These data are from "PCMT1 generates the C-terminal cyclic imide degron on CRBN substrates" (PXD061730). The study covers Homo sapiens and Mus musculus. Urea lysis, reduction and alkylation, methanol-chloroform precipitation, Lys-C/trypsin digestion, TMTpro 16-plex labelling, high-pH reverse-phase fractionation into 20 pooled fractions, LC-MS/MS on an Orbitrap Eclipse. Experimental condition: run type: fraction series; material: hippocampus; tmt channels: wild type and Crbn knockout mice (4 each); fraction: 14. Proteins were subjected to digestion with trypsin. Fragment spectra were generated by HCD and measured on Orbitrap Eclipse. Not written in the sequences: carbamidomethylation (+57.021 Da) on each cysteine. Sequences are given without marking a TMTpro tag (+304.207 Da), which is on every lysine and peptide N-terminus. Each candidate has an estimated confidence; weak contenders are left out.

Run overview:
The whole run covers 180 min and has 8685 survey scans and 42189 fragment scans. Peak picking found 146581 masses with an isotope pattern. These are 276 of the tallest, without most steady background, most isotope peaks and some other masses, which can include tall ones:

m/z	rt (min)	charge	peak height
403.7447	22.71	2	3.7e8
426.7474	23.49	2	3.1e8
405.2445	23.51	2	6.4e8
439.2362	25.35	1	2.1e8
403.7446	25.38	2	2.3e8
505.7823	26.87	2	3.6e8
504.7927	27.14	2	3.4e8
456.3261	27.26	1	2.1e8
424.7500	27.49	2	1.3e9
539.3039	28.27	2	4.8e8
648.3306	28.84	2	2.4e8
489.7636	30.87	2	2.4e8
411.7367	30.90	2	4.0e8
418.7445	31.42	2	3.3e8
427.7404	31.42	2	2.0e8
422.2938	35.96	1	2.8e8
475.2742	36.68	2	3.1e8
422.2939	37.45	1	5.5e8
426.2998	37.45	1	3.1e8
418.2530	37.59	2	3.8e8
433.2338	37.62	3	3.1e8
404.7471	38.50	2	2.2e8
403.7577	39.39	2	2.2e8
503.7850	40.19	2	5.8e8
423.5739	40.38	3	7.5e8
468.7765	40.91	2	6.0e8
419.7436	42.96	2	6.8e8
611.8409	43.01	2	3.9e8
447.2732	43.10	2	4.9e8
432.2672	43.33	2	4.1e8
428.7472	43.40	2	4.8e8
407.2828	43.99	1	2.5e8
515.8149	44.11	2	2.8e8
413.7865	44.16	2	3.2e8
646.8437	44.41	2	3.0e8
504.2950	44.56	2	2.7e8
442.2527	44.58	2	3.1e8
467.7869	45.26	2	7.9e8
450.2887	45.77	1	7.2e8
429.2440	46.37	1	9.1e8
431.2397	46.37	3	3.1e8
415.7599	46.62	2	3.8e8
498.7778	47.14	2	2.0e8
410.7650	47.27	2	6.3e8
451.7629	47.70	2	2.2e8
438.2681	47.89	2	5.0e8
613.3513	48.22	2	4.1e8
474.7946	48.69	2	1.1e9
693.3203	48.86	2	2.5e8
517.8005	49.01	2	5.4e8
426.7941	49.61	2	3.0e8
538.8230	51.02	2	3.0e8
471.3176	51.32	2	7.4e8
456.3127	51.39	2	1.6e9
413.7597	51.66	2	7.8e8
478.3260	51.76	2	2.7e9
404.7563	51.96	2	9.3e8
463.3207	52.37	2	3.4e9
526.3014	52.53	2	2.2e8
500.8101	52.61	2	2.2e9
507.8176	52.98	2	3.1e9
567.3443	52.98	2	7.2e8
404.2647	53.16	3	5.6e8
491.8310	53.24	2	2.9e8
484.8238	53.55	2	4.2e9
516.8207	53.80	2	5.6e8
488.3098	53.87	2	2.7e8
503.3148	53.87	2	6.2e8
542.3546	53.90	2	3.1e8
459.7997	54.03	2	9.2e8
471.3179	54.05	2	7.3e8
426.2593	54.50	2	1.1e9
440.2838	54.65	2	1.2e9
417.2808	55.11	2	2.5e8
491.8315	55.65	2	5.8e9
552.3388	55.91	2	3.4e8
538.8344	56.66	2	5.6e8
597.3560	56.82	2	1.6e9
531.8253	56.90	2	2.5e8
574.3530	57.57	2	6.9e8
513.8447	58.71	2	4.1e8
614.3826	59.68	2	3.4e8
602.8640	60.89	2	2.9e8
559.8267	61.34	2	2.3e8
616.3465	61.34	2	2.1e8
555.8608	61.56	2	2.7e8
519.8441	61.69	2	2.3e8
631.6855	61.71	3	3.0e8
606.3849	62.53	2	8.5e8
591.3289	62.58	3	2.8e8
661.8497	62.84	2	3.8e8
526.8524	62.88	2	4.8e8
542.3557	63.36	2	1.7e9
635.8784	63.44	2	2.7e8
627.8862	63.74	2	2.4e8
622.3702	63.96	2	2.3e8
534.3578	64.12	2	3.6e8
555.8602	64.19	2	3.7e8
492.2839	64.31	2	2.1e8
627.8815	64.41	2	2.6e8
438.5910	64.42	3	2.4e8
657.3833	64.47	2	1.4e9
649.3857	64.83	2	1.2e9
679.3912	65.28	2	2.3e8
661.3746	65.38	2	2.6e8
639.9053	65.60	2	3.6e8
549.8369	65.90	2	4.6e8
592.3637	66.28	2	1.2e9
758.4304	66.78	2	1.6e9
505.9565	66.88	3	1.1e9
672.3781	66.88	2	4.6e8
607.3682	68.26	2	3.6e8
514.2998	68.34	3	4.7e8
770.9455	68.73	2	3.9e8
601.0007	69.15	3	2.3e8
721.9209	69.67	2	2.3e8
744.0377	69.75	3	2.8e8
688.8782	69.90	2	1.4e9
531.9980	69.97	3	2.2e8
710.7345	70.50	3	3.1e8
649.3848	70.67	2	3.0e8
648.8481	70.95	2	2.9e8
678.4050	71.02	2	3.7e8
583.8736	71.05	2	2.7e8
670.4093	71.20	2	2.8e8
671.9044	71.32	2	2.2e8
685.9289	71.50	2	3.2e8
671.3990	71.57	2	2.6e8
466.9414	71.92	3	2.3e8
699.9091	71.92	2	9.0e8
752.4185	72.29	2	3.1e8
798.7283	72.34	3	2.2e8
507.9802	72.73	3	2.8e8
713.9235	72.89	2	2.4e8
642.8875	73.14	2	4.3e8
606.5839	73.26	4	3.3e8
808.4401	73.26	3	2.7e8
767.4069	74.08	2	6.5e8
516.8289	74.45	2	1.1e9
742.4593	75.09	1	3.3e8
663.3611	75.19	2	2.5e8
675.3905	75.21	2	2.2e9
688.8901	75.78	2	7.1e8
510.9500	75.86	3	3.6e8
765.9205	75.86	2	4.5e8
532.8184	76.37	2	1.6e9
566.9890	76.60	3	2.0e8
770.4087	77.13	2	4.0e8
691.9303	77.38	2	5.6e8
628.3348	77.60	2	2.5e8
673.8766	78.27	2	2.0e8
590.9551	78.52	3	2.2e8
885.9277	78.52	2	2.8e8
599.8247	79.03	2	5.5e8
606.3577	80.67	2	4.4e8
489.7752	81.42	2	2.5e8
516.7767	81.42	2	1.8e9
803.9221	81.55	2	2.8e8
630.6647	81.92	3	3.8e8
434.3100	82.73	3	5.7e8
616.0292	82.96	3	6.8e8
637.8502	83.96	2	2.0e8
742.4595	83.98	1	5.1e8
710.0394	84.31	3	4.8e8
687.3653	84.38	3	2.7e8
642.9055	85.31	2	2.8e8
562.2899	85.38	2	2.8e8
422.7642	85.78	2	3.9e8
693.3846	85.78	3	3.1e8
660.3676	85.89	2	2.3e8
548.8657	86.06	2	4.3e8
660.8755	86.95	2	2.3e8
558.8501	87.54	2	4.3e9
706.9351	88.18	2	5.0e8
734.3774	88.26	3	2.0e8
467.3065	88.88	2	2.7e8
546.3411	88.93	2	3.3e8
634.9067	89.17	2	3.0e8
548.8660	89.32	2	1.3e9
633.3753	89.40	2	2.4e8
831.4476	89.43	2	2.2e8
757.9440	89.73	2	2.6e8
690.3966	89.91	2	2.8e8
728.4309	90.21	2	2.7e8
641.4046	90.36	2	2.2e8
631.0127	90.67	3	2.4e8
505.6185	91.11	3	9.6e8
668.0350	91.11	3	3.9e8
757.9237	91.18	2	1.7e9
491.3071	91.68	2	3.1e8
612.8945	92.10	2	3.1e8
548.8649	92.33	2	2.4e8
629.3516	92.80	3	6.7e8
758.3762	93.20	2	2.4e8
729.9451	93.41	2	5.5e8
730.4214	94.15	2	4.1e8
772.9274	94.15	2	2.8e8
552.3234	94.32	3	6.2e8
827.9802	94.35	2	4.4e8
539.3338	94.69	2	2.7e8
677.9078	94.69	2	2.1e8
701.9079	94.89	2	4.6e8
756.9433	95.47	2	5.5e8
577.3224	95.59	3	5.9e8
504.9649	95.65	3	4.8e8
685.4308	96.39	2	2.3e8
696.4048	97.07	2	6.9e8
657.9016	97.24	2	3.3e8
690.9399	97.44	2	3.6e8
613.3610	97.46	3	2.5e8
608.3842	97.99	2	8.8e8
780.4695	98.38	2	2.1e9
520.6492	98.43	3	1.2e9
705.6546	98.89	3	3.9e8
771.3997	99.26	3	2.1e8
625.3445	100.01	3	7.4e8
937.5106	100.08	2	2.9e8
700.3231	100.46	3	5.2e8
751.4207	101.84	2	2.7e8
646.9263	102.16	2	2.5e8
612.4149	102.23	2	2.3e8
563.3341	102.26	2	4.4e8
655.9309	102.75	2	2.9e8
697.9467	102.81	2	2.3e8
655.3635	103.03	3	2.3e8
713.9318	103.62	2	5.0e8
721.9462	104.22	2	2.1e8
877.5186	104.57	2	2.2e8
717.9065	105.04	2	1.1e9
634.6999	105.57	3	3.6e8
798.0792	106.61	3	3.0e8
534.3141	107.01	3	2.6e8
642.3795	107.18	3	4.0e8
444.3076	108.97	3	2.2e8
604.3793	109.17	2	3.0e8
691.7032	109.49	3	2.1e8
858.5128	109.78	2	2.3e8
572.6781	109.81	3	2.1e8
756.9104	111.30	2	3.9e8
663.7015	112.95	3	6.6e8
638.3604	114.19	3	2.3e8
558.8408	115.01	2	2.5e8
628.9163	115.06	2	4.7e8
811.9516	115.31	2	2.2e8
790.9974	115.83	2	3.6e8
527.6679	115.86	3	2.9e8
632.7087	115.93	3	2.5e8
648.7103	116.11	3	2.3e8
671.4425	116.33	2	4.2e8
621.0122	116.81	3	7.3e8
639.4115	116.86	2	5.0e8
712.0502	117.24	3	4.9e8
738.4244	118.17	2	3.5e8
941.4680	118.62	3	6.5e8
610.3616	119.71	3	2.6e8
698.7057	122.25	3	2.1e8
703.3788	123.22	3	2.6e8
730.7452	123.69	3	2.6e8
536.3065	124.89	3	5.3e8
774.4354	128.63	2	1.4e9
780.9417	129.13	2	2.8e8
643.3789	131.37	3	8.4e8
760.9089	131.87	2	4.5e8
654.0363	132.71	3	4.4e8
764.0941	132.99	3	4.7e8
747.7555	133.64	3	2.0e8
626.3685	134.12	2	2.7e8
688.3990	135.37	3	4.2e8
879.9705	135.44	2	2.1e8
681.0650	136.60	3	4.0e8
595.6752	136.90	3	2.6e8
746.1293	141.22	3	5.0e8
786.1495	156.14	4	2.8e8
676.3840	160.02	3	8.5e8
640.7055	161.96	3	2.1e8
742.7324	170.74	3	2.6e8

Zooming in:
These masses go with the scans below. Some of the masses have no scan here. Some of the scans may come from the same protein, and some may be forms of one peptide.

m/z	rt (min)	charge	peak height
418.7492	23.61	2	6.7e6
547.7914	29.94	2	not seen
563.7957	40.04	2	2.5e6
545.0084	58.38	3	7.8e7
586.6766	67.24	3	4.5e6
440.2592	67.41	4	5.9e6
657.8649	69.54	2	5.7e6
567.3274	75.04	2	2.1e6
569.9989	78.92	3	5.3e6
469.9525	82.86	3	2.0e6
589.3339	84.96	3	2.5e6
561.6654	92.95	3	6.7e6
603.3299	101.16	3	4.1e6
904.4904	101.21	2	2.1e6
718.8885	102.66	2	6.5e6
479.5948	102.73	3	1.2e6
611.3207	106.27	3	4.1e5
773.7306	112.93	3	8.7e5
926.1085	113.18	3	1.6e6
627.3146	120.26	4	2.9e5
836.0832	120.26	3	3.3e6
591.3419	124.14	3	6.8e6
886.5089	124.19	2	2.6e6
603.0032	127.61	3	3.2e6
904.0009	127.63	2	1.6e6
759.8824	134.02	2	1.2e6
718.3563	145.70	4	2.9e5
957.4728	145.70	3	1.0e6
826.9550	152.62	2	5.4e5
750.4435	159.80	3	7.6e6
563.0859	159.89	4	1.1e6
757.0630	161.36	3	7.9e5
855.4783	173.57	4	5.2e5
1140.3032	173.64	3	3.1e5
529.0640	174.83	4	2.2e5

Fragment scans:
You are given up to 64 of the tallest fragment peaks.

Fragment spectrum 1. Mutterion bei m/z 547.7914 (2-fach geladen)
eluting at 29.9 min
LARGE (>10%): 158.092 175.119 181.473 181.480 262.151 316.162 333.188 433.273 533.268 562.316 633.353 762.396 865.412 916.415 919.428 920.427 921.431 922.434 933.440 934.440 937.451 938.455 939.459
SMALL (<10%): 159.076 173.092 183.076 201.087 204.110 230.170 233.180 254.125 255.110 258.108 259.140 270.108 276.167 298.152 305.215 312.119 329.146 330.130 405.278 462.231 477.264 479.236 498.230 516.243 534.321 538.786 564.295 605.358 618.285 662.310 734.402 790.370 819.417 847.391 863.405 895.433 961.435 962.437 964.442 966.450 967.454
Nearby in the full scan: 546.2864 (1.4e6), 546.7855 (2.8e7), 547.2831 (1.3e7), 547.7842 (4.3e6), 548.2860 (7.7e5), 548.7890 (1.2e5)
Best match: QEAEGTR
Est. probability: 99%
Labelled peaks:
333.188	y3
175.119	y1
533.268	y5
562.316	b2
158.092	y1-NH3
633.353	b3
433.273	b1
316.162	y3-NH3
762.396	b4
819.417	b5
662.310	y6
259.140	y2-NH3
405.278	a1
462.231	y4
305.215	whole tag
516.243	y5-NH3
538.786	precursor-H2O^2
258.108	internal AEG
734.402	a4
534.321	a2
605.358	a3
312.119	internal EAE-H2O
276.167	y2
330.130	internal EAE

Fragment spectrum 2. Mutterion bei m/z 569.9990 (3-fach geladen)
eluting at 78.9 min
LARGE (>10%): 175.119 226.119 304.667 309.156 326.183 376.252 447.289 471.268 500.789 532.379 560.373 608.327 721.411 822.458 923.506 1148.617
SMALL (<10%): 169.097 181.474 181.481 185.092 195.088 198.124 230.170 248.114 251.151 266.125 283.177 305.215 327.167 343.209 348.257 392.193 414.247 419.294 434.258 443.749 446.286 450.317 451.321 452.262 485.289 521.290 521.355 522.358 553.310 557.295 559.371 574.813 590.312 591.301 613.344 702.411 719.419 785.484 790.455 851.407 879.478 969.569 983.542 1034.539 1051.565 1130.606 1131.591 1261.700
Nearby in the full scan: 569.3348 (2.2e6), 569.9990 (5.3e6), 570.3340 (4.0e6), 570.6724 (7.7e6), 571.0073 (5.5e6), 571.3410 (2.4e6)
Best match: AALPQTTIHGAPAR
Est. probability: 99%
Labelled peaks:
560.373	b3
447.289	b2
608.327	y6
471.268	y5
1148.617	y11
226.119	internal PQ
304.667	y6^2
376.252	b1
923.506	y9
309.156	internal PQT-H2O
721.411	y7
175.119	y1
822.458	y8
326.183	y3-NH3
532.379	a3
266.125	internal HGA
343.209	y3
1051.565	y10
327.167	internal PQT
785.484	b5
305.215	whole tag
414.247	y4
195.088	internal HG
198.124	internal PQ-CO
591.301	y6-NH3
969.569	b7-H2O
419.294	a2
169.097	internal AP
348.257	a1
1131.591	y11-NH3
1034.539	y10-NH3
251.151	internal IH
574.813	y11^2
1130.606	y11-H2O
1261.700	y12

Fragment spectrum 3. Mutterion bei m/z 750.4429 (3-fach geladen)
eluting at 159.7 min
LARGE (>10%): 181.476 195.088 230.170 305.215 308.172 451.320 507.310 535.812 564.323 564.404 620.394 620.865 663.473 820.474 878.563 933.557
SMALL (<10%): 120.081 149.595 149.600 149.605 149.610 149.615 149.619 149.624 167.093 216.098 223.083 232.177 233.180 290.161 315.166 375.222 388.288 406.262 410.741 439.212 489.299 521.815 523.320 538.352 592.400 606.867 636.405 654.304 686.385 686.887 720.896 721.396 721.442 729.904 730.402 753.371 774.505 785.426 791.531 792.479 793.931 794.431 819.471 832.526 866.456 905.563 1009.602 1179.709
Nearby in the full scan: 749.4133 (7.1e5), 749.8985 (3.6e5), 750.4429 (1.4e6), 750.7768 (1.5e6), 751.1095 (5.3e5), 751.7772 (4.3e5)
Best match: TTIEAIHGLMSQVIK
Est. probability: 99%
Labelled peaks:
820.474	b5
451.320	y1
933.557	b6
564.323	b8^2
564.404	y2
620.394	b3
535.812	b7^2
195.088	internal HG
507.310	b2
663.473	y3
620.865	b9^2
878.563	y5
308.172	internal IHG
305.215	whole tag
406.262	b1
905.563	a6
1009.602	y6
792.479	a5
791.531	y4
1179.709	y8
216.098	internal SQ
592.400	a3
721.396	b11-H2O^2+i
774.505	y4-NH3
489.299	b2-H2O
167.093	internal HG-CO
794.431	b12^2+i
686.887	b10^2+i
720.896	b11-H2O^2
439.212	internal HGLM
686.385	b10^2
315.166	internal SQV
730.402	b11^2+i
793.931	b12^2
729.904	b11^2

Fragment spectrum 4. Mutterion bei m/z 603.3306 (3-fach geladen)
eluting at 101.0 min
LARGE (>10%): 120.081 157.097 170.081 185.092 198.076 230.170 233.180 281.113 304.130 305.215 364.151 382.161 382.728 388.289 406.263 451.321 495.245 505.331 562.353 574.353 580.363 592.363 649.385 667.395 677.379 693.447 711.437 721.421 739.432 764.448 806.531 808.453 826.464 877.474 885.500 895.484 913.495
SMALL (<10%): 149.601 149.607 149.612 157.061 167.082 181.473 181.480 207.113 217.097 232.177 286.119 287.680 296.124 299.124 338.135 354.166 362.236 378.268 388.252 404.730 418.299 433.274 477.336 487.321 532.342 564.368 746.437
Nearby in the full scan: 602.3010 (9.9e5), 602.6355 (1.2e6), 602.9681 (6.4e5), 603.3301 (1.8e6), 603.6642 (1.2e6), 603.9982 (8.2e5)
Best match: TVSFSSMPSEK
Est. probability: 99%
Labelled peaks:
592.363	b3
764.448	y4
667.395	y3
451.321	y1
580.363	y2
120.081	F immonium
895.484	y5
574.353	b3-H2O
505.331	b2
406.263	b1
808.453	b5-H2O
913.495	b6
739.432	b4
826.464	b5
305.215	whole tag
382.728	y4^2
157.097	internal PS-CO
185.092	internal PS
877.474	y5-H2O
885.500	a6
711.437	a4
721.421	b4-H2O
562.353	y2-H2O
649.385	y3-H2O
487.321	b2-H2O
477.336	a2
746.437	y4-H2O
167.082	internal PS-H2O
564.368	a3
378.268	a1

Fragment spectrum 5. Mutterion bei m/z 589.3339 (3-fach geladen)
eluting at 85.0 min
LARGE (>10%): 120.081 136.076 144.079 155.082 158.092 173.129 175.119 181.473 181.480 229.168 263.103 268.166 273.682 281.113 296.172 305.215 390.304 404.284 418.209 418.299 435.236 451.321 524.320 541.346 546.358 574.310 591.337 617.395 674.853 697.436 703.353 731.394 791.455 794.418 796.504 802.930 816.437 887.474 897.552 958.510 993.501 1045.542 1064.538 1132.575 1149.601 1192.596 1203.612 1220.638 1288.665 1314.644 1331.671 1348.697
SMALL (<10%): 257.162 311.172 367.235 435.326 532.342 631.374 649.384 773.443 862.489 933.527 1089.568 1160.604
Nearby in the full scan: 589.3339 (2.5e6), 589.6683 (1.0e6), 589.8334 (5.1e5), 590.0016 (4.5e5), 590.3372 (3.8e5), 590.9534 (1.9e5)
Best match: LQASSAALERPYR
Est. probability: 99%
Labelled peaks:
175.119	y1
418.299	b1
435.236	y3
546.358	b2
1203.612	y11-NH3
1132.575	y10-NH3
1331.671	y12-NH3
887.474	y7-NH3
816.437	y6-NH3
305.215	whole tag
1045.542	y9-NH3
674.853	y12^2
703.353	y5-NH3
418.209	y3-NH3
574.310	y4-NH3
617.395	b3
958.510	y8-NH3
591.337	y4
1220.638	y11
1348.697	y12
390.304	a1
296.172	y4^2
1149.601	y10
158.092	y1-NH3
136.076	Y immonium
791.455	b5
933.527	b7
773.443	b5-H2O
862.489	b6

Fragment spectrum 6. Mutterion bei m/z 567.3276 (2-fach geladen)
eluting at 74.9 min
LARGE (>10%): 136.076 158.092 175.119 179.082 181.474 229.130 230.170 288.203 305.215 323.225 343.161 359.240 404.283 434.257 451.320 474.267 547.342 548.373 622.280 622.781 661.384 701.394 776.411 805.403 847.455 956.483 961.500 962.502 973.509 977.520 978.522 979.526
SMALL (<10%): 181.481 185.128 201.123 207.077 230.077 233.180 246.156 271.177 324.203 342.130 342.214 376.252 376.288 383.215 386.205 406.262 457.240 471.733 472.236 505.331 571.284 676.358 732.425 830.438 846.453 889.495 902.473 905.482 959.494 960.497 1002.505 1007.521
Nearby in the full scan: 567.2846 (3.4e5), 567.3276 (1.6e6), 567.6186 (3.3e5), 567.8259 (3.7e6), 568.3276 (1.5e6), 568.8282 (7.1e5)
Best match: VTPEDLR
Est. probability: 85%
Runners-up: none of these, 15%
Labelled peaks:
175.119	y1
288.203	y2
158.092	y1-NH3
305.215	whole tag
404.283	b1
505.331	b2
342.130	internal PED
271.177	y2-NH3
846.453	b5
386.205	y3-NH3
376.288	a1

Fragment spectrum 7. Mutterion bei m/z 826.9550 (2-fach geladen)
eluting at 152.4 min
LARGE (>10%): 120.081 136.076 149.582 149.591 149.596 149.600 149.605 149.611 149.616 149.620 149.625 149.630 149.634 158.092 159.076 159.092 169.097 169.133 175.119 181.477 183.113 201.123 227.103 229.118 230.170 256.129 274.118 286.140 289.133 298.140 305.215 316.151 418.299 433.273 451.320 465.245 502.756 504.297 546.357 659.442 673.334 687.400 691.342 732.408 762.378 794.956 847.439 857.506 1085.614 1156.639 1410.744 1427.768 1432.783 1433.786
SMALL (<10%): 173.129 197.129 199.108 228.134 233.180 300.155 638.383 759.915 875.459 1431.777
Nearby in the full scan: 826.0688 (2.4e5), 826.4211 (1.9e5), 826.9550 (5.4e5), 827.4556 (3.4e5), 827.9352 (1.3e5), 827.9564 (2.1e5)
Best match: QLLM(ox)DLDVVMR
Est. probability: 99%
Labelled peaks:
504.297	y4
732.408	y6
433.273	b1
175.119	y1
794.956	precursor-CH4SO^2
546.357	b2
305.215	whole tag
1085.614	b7-CH4SO
1156.639	y10-CH4SO
289.133	y2-NH3
659.442	b3
158.092	y1-NH3
857.506	b5-CH4SO
847.439	y7

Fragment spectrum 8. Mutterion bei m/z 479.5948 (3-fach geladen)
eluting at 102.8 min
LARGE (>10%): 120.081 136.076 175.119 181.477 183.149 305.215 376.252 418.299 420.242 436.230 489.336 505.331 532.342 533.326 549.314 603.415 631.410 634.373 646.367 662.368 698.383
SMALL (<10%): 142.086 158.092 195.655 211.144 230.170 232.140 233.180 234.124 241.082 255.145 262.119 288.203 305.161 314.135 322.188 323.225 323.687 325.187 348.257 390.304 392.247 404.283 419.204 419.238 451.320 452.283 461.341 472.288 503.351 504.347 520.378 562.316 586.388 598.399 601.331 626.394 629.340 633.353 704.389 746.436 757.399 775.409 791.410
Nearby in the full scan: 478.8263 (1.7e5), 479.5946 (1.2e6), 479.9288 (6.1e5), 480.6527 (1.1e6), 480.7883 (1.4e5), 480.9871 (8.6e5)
Best match: DLEEPINFR
Est. probability: 99%
Labelled peaks:
420.242	b1
646.367	y5
533.326	b2
662.368	b3
549.314	y4
436.230	y3
305.215	whole tag
175.119	y1
120.081	F immonium
505.331	a2
634.373	a3
419.204	y3-NH3
325.187	internal PIN
158.092	y1-NH3
791.410	b4
322.188	y2
305.161	y2-NH3
757.399	y6-H2O
775.409	y6
629.340	y5-NH3
392.247	a1
323.687	y5^2

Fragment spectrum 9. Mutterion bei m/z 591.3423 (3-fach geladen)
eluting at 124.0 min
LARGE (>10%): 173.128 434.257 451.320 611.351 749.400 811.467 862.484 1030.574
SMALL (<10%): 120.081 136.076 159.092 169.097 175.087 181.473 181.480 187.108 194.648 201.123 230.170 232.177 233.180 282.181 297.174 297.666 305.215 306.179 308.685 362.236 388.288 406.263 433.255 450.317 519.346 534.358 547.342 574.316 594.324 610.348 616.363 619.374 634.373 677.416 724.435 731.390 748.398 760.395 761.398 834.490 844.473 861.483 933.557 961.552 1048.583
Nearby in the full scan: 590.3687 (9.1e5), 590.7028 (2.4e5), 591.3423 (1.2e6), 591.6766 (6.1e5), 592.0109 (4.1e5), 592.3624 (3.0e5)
Best match: ELSDLVSICK
Est. probability: 99%
Labelled peaks:
749.400	b4
611.351	y2
862.484	b5
451.320	y1
434.257	b1
1030.574	b7-H2O
811.467	y4
173.128	internal LS-CO
547.342	b2
305.215	whole tag
306.179	y2^2
724.435	y3
634.373	b3
834.490	a5
961.552	b6
731.390	b4-H2O
616.363	b3-H2O
201.123	internal LS
1048.583	b7
297.666	y2-NH3^2
169.097	internal VS-H2O
187.108	internal VS
406.263	a1
519.346	a2
594.324	y2-NH3
844.473	b5-H2O
933.557	a6

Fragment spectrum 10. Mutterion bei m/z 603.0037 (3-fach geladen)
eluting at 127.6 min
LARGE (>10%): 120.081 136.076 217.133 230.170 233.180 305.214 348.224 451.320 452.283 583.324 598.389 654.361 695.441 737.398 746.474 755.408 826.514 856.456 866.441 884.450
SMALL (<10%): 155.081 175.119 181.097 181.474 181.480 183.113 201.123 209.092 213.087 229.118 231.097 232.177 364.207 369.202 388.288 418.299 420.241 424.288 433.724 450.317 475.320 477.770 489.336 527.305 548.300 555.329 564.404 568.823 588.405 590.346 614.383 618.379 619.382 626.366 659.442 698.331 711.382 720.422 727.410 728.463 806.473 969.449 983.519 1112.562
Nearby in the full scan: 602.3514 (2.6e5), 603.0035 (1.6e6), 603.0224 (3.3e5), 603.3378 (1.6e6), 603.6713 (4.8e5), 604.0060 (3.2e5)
Best match: FMATEVEPFK
Est. probability: 99%
Labelled peaks:
451.320	y1
695.441	y3
884.450	b5
583.324	b2
452.283	b1
598.389	y2
654.361	b3
737.398	b4-H2O
755.408	b4
120.081	F immonium
305.214	whole tag
866.441	b5-H2O
856.456	a5
348.224	y3^2
424.288	a1
727.410	a4
201.123	internal EV-CO
983.519	b6
229.118	internal EV
806.473	y4-H2O
626.366	a3
555.329	a2
213.087	internal TE-H2O
231.097	internal TE
1112.562	b7

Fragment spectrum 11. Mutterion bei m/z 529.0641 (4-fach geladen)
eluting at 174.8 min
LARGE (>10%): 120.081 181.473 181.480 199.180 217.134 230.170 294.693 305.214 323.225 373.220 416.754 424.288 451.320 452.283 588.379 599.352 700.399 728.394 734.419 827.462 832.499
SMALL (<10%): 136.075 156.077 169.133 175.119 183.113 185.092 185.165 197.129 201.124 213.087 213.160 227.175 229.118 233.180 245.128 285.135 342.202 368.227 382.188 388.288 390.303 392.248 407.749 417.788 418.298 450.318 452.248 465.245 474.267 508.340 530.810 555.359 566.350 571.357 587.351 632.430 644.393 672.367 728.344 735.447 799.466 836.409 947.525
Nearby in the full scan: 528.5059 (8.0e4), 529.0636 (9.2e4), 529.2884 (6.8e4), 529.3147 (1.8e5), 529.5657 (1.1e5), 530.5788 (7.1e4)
Best match: FFEVILIDPFHK
Est. probability: 99%
Labelled peaks:
728.394	b3
451.320	y1
294.693	y2^2
452.283	b1
416.754	y4^2
588.379	y2
827.462	b4
120.081	F immonium
599.352	b2
305.214	whole tag
424.288	a1
832.499	y4
199.180	internal IL-CO
700.399	a3
217.134	internal PF-CO
571.357	a2
474.267	y5^2
227.175	internal IL
587.351	y7^2
735.447	y3
368.227	y3^2
530.810	y6^2
213.160	internal VI
799.466	a4
185.165	internal VI-CO
342.202	internal EVI
213.087	internal DP
201.124	internal EV-CO
382.188	internal PFH
229.118	internal EV
947.525	y5
185.092	internal DP-CO
245.128	internal PF
285.135	internal FH

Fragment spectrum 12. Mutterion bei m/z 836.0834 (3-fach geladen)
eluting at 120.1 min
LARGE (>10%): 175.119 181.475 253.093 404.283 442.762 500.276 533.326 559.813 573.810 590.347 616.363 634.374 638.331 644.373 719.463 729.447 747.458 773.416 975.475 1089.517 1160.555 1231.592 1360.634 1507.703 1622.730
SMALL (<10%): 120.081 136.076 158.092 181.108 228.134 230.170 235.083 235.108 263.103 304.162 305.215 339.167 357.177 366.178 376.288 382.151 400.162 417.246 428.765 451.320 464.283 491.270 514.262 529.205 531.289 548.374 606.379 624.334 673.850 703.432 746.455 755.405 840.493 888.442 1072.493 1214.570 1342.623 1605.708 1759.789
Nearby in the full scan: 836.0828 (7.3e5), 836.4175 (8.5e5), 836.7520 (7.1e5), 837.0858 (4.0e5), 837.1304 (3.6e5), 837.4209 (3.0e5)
Best match: VETLHDFEAANSDELNLQ(deam)R
Est. probability: 99%
Labelled peaks:
500.276	b6^2
747.458	b4
634.374	b3
773.416	y6
533.326	b2
253.093	internal HD
1231.592	y11
1160.555	y10
175.119	y1
1089.517	y9
404.283	b1
719.463	a4
1507.703	y13
729.447	b4-H2O
442.762	b5^2
644.373	y5
616.363	b3-H2O
638.331	b8^2
975.475	y8
1360.634	y12
1622.730	y14
573.810	b7^2
888.442	y7
305.215	whole tag
606.379	a3
673.850	b9^2
1072.493	y9-NH3
235.108	internal DF-CO
531.289	y4
376.288	a1
514.262	y4-NH3
1342.623	y12-H2O
366.178	internal LHD
491.270	b6-H2O^2
755.405	y6-H2O
417.246	y3
304.162	y2
228.134	internal LN
1605.708	y14-NH3
158.092	y1-NH3
120.081	F immonium
529.205	internal HDFE
400.162	internal HDF
357.177	internal ELN
263.103	internal DF
1759.789	y15
339.167	internal ELN-H2O
1214.570	y11-NH3

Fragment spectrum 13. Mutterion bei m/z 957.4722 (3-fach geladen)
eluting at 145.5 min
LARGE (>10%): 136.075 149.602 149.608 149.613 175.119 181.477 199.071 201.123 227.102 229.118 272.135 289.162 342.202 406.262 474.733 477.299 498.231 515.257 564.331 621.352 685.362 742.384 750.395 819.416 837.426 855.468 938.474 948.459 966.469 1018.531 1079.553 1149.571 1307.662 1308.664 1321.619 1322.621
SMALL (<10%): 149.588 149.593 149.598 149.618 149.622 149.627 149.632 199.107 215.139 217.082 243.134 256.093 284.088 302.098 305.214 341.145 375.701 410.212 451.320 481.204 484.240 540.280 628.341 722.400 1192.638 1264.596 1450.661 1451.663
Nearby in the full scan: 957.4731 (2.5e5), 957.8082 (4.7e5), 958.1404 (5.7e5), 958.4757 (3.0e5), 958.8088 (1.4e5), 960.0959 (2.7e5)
Best match: TASGESEILDLEGDMYLGGLPENR
Est. probability: 99%
Labelled peaks:
966.469	b7
515.257	y4
750.395	b5
742.384	y7
289.162	y2
498.231	y4-NH3
1079.553	b8
477.299	b2
819.416	b6-H2O
855.468	y8
564.331	b3
837.426	b6
272.135	y2-NH3
175.119	y1
621.352	b4
1322.621	y12+i
938.474	a7
1149.571	y10
1308.664	b10+i
1307.662	b10
199.071	internal ES-H2O
201.123	internal LD-CO
1018.531	y9
1321.619	y12
406.262	b1
136.075	Y immonium
948.459	b7-H2O
342.202	internal ILD
227.102	internal PE
229.118	internal LD
685.362	y6
217.082	internal ES
1192.638	b9
341.145	internal PEN
243.134	internal EI
722.400	a5
302.098	internal EGD
199.107	internal PE-CO
305.214	whole tag
628.341	y5
1451.663	y13+i
284.088	internal EGD-H2O
1450.661	y13
215.139	internal EI-CO
1264.596	y11

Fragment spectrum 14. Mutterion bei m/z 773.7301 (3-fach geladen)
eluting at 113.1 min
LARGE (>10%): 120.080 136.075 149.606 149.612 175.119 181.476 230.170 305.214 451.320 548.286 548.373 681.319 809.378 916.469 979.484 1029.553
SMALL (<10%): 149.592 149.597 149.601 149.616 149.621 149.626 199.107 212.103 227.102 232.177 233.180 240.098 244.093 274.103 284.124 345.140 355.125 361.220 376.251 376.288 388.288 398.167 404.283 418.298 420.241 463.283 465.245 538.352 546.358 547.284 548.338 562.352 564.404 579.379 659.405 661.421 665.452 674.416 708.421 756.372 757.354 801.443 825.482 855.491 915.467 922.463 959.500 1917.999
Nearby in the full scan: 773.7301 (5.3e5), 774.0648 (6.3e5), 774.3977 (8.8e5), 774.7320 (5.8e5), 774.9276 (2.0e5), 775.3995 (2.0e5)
Best match: CTDQLGLEQDFEQK
Est. probability: 99%
Labelled peaks:
451.320	y1
305.214	whole tag
809.378	b4
681.319	b3
979.484	b6
120.080	F immonium
548.286	b2-H2O
579.379	y2
465.245	b1
922.463	b5
708.421	y3
345.140	internal TDQ
562.352	y2-NH3
855.491	y4

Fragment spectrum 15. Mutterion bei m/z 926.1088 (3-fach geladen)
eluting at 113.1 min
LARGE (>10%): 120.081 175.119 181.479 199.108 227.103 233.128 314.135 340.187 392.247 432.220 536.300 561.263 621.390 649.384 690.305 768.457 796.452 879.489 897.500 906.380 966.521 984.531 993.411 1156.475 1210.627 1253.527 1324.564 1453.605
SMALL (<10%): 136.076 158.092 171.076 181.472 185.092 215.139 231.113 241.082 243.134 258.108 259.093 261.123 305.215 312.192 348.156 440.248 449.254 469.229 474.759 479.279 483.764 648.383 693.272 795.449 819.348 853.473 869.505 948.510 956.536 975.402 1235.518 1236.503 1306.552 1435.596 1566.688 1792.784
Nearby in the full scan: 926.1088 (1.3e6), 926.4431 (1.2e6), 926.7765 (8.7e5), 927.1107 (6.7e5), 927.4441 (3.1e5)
Best match: SSGLFTSPEIEAPYSSEEEQER
Est. probability: 99%
Labelled peaks:
1253.527	y10
649.384	b4
227.103	internal PE
796.452	b5
536.300	b3
993.411	y8
120.081	F immonium
984.531	b7
1324.564	y11
621.390	a4
897.500	b6
966.521	b7-H2O
233.128	internal PY-CO
199.108	internal PE-CO
1156.475	y9
175.119	y1
906.380	y7
1453.605	y12
690.305	y5
432.220	y3
561.263	y4
879.489	b6-H2O
768.457	a5
340.187	internal PEI
1210.627	b9
314.135	internal SPE
392.247	b1
261.123	internal PY
469.229	internal PEIE
243.134	internal EI
1235.518	y10-H2O
348.156	internal PYS
479.279	b2
136.076	Y immonium
1236.503	y10-NH3
956.536	a7
819.348	y6
1435.596	y12-H2O
185.092	internal SP
1566.688	y13
305.215	whole tag
1792.784	y15
258.108	internal EQ
259.093	internal EE
1306.552	y11-H2O
158.092	y1-NH3
869.505	a6
975.402	y8-H2O
241.082	internal EE-H2O
693.272	internal PYSSEE
215.139	internal EI-CO

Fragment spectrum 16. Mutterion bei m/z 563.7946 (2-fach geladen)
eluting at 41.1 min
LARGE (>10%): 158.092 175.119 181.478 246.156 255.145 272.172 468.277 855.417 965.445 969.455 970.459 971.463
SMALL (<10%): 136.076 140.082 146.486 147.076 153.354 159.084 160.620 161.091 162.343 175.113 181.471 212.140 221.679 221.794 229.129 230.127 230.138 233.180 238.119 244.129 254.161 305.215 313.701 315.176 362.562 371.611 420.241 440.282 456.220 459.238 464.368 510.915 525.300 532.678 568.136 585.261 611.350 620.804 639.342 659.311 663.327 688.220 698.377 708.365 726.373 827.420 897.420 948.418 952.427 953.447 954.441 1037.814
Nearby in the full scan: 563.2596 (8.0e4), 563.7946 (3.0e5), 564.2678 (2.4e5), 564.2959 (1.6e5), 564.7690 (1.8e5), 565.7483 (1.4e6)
Best match: YGNSEPR
Est. probability: 99%
Labelled peaks:
272.172	y2
175.119	y1
255.145	y2-NH3
855.417	b5
158.092	y1-NH3
468.277	b1
305.215	whole tag
639.342	b3
827.420	a5
726.373	b4
698.377	a4
708.365	b4-H2O
525.300	b2
611.350	a3
440.282	a1
659.311	y6
254.161	y2-H2O
585.261	y5-NH3
136.076	Y immonium

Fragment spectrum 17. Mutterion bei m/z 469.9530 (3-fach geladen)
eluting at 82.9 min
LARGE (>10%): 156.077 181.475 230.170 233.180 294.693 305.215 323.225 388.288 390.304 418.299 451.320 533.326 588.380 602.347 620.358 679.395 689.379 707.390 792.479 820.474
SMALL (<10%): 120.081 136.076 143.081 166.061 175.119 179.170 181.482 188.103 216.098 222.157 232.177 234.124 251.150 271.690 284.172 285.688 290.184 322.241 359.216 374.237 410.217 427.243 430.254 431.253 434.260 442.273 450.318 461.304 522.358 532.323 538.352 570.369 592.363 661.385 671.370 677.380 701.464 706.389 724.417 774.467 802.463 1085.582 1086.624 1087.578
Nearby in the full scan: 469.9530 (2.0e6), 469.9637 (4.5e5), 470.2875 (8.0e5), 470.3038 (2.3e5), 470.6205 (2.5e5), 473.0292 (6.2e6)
Best match: LDSSLHK
Est. probability: 99%
Labelled peaks:
451.320	y1
707.390	b4
533.326	b2
294.693	y2^2
305.215	whole tag
588.380	y2
620.358	b3
689.379	b4-H2O
418.299	b1
679.395	a4
792.479	a5
820.474	b5
602.347	b3-H2O
390.304	a1
802.463	b5-H2O
592.363	a3
251.150	internal LH
701.464	y3
570.369	y2-H2O

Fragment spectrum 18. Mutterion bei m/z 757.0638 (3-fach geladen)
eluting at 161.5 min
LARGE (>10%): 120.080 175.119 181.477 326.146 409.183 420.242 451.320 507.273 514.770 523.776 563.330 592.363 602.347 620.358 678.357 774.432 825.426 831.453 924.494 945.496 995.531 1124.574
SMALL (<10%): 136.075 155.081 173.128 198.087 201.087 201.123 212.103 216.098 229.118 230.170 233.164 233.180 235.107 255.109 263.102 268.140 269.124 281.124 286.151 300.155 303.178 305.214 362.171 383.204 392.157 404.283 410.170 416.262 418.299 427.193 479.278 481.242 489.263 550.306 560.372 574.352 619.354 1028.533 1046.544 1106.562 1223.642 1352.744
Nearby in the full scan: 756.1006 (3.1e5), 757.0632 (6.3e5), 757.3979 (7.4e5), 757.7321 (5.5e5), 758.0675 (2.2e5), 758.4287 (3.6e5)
Best match: DSLPGGNTVEAVFDFIQR
Est. probability: 99%
Labelled peaks:
620.358	b3
563.330	y4
507.273	b2
1124.574	y9
592.363	a3
825.426	y6
995.531	y8
175.119	y1
831.453	b6
120.080	F immonium
924.494	y7
420.242	b1
602.347	b3-H2O
326.146	internal PGGN
945.496	b7
678.357	y5
774.432	b5
286.151	y2-NH3
1028.533	b8-H2O
155.081	internal PG
305.214	whole tag
263.102	internal FD
212.103	internal PGG
1223.642	y10
410.170	internal FDF
1106.562	y9-H2O
229.118	internal VE
303.178	y2
201.123	internal SL
416.262	y3
489.263	b2-H2O
479.278	a2
300.155	internal VEA
362.171	internal VFD
1046.544	b8
173.128	internal SL-CO
216.098	internal NT
198.087	internal NT-H2O
427.193	internal PGGNT
201.087	internal EA
235.107	internal FD-CO

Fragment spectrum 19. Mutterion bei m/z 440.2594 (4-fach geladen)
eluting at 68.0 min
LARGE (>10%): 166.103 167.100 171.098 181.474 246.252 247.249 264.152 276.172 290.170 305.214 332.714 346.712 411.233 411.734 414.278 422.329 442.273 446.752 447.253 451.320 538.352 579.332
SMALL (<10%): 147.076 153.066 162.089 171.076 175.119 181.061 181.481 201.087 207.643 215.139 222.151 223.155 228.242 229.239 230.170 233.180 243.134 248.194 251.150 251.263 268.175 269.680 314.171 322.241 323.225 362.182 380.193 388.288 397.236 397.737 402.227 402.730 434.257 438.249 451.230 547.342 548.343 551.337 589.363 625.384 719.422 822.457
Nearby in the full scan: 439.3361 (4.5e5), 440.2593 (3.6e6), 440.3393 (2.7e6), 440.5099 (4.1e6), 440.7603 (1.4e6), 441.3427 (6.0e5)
Best match: HHLEALQSSK
Est. probability: 99%
Labelled peaks:
442.273	b1
290.170	b2^2
411.233	b4^2
451.320	y1
446.752	b5^2
579.332	b2
414.278	a1
346.712	b3^2
305.214	whole tag
538.352	y2
625.384	y3
243.134	internal LE
551.337	a2
251.150	internal HL
314.171	internal LEA
362.182	internal HLE-H2O
223.155	internal HL-CO
451.230	internal HLEA
380.193	internal HLE
402.730	b4-H2O^2+i
402.227	b4-H2O^2
215.139	internal LE-CO
269.680	y2^2
201.087	internal EA

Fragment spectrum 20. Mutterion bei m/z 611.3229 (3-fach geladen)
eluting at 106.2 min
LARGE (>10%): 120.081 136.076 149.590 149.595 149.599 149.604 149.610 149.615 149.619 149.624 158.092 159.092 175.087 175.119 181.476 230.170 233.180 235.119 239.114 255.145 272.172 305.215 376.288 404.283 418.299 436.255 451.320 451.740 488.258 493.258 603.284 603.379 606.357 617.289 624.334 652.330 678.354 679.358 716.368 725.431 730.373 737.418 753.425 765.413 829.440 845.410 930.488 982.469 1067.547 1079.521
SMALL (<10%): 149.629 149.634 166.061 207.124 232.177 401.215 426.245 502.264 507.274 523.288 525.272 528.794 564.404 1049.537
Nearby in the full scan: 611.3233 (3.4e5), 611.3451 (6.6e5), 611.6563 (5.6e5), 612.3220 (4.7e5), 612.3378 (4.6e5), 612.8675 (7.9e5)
Best match: MSEIHTVLSEEPR
Est. probability: 99%
Labelled peaks:
652.330	b3
272.172	y2
765.413	b4
930.488	y8
175.119	y1
730.373	y6
829.440	y7
305.215	whole tag
255.145	y2-NH3
451.740	b5^2
617.289	y5
436.255	b1
1067.547	y9
737.418	a4
493.258	b6-H2O^2
624.334	a3
158.092	y1-NH3
502.264	b6^2
1049.537	y9-H2O
523.288	b2
401.215	y3
525.272	y9-H2O^2

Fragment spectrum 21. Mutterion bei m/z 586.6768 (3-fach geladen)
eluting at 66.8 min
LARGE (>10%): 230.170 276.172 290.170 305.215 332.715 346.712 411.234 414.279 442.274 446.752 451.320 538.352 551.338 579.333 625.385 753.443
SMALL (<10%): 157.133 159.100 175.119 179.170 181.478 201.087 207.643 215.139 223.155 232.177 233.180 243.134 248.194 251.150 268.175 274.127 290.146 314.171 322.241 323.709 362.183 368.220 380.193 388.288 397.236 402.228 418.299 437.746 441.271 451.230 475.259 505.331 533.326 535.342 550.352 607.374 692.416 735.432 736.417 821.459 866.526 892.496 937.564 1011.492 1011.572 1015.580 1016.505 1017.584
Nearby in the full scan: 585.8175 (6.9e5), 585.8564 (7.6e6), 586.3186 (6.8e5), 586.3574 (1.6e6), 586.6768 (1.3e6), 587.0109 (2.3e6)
The same neutral mass as scan 19, at another charge. The peaks in common include scan 19's b2, b2^2, b3^2, b4^2, b5^2, y1, y2 and y3.
Best match: HHLEALQSSK
Est. probability: 99%
Labelled peaks:
442.274	b1
290.170	b2^2
411.234	b4^2
579.333	b2
446.752	b5^2
625.385	y3
346.712	b3^2
414.279	a1
451.320	y1
538.352	y2
305.215	whole tag
551.338	a2
753.443	y4
736.417	y4-NH3
251.150	internal HL
821.459	b4
314.171	internal LEA
243.134	internal LE
892.496	b5
362.183	internal HLE-H2O
223.155	internal HL-CO
692.416	b3
866.526	y5
451.230	internal HLEA
735.432	y4-H2O
437.746	b5-H2O^2
380.193	internal HLE
937.564	y6
215.139	internal LE-CO
368.220	y4-H2O^2
201.087	internal EA
402.228	b4-H2O^2
607.374	y3-H2O

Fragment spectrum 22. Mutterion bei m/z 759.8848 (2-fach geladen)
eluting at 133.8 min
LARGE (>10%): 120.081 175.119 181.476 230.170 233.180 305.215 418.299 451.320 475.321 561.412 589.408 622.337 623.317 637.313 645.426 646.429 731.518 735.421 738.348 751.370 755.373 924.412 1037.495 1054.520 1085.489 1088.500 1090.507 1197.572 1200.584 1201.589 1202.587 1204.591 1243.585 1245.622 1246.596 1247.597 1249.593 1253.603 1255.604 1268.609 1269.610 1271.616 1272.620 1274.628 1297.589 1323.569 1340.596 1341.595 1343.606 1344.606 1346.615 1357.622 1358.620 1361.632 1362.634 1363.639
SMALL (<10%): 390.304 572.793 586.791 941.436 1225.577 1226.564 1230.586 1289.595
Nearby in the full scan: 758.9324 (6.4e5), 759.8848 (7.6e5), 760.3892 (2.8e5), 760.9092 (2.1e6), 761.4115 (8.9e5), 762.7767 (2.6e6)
Best match: none found

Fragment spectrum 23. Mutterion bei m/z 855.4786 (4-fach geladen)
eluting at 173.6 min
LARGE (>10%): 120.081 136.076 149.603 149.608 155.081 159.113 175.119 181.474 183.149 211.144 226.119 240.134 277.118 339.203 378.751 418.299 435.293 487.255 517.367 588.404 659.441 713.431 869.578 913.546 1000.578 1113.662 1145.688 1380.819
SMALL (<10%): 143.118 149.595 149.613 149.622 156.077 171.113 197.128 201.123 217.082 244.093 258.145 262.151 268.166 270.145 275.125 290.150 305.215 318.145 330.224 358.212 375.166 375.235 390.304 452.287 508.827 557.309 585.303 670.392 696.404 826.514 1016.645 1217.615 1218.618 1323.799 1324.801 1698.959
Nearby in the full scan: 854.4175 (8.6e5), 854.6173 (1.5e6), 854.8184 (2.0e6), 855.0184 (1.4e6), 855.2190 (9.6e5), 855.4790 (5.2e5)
Best match: LVAAPLFELYDNAPGYGPIISSLPQLLSR
Est. probability: 99%
Labelled peaks:
659.441	b4
713.431	y6
588.404	b3
1000.578	y9
869.578	b6
120.081	F immonium
418.299	b1
1113.662	y10
183.149	internal PL-CO
913.546	y8
517.367	b2
226.119	internal PQ
136.076	Y immonium
339.203	internal LPQ
155.081	internal PG
487.255	internal PLFE
1145.688	b8
1380.819	y13
277.118	internal FE
240.134	internal AAP
175.119	y1
211.144	internal PL
1324.801	y12+i
1323.799	y12
171.113	internal VA
826.514	y7
318.145	internal PGY
375.166	internal PGYG
585.303	internal PGYGPI
143.118	internal VA-CO
262.151	y2
390.304	a1
375.235	y3
305.215	whole tag
452.287	internal LPQL
358.212	y3-NH3
1016.645	b7
268.166	internal GPI
201.123	internal IS
696.404	y6-NH3

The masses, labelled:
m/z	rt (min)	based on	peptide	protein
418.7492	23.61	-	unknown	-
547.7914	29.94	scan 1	QEAEGTR	Amph
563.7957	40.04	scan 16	YGNSEPR	Nrxn3
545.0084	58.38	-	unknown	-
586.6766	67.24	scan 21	HHLEALQSSK	Amph
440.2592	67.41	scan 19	HHLEALQSSK	Amph
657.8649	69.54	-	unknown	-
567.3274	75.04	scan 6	VTPEDLR	Il1rap (or a close relative)
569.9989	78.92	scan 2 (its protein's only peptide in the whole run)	AALPQTTIHGAPAR	Prr36 (rests on one peptide)
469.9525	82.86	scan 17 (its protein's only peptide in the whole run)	LDSSLHK	Samd14 (rests on one peptide)
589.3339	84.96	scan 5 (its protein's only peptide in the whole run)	LQASSAALERPYR	Kcnj12 (rests on one peptide)
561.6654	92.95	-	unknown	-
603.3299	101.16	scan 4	TVSFSSMPSEK	Plcl1
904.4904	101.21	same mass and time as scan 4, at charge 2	TVSFSSMPSEK	Plcl1
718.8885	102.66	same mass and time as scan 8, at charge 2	DLEEPINFR	Il1rap (or a close relative)
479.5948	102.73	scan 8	DLEEPINFR	Il1rap (or a close relative)
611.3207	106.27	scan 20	MSEIHTVLSEEPR	Arhgap5
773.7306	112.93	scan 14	CTDQLGLEQDFEQK	Arhgap5 (or a close relative)
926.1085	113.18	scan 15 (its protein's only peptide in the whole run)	SSGLFTSPEIEAPYSSEEEQER	Mon1a (rests on one peptide)
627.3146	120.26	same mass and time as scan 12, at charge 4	VETLHDFEAANSDELNLQ(deam)R	Amph
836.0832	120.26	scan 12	VETLHDFEAANSDELNLQ(deam)R	Amph
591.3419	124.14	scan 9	ELSDLVSICK	Plcl1
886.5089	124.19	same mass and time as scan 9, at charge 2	ELSDLVSICK	Plcl1
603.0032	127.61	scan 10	FMATEVEPFK	Cnnm1
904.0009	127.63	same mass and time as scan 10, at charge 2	FMATEVEPFK	Cnnm1
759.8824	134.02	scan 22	unknown	-
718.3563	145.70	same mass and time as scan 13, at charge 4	TASGESEILDLEGDMYLGGLPENR	Nrxn3
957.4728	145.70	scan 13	TASGESEILDLEGDMYLGGLPENR	Nrxn3
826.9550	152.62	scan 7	QLLM(ox)DLDVVMR	Map2k4
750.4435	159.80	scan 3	TTIEAIHGLMSQVIK	Cops5
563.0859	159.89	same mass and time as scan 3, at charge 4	TTIEAIHGLMSQVIK	Cops5
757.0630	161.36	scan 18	DSLPGGNTVEAVFDFIQR	Il1rap (or a close relative)
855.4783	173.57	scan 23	LVAAPLFELYDNAPGYGPIISSLPQLLSR	Nudt21
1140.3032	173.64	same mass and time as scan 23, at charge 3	LVAAPLFELYDNAPGYGPIISSLPQLLSR	Nudt21
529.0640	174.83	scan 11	FFEVILIDPFHK	Rpl15

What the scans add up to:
- Scans 1, 12, 19 and 21: 3 peptides of Amphiphysin (Amph, Q7TQF7). These scans cover residues 49-55, 150-159 and 618-636 of its 686 residues.
- Scans 4 and 9: 2 peptides of Inactive phospholipase C-like protein 1 (Plcl1, Q3USB7). These scans cover residues 94-104 and 585-594 of its 1096 residues.
- Scans 6, 8 and 18: 3 peptides of Isoform 3 of Interleukin-1 receptor accessory protein (Il1rap, Q61730-3). These scans cover residues 78-86, 321-327 and 443-460 of its 685 residues. Each could also come from a close relative.
- Scans 13 and 16: 2 peptides of Neurexin-3 (Nrxn3, Q6P9K9). These scans cover residues 181-187 and 566-589 of its 1571 residues.
- Scans 14 and 20: 2 peptides of Rho GTPase-activating protein 5 (Arhgap5, P97393). These scans cover residues 134-147 and 515-527 of its 1503 residues. 1 of the peptides could also come from a close relative.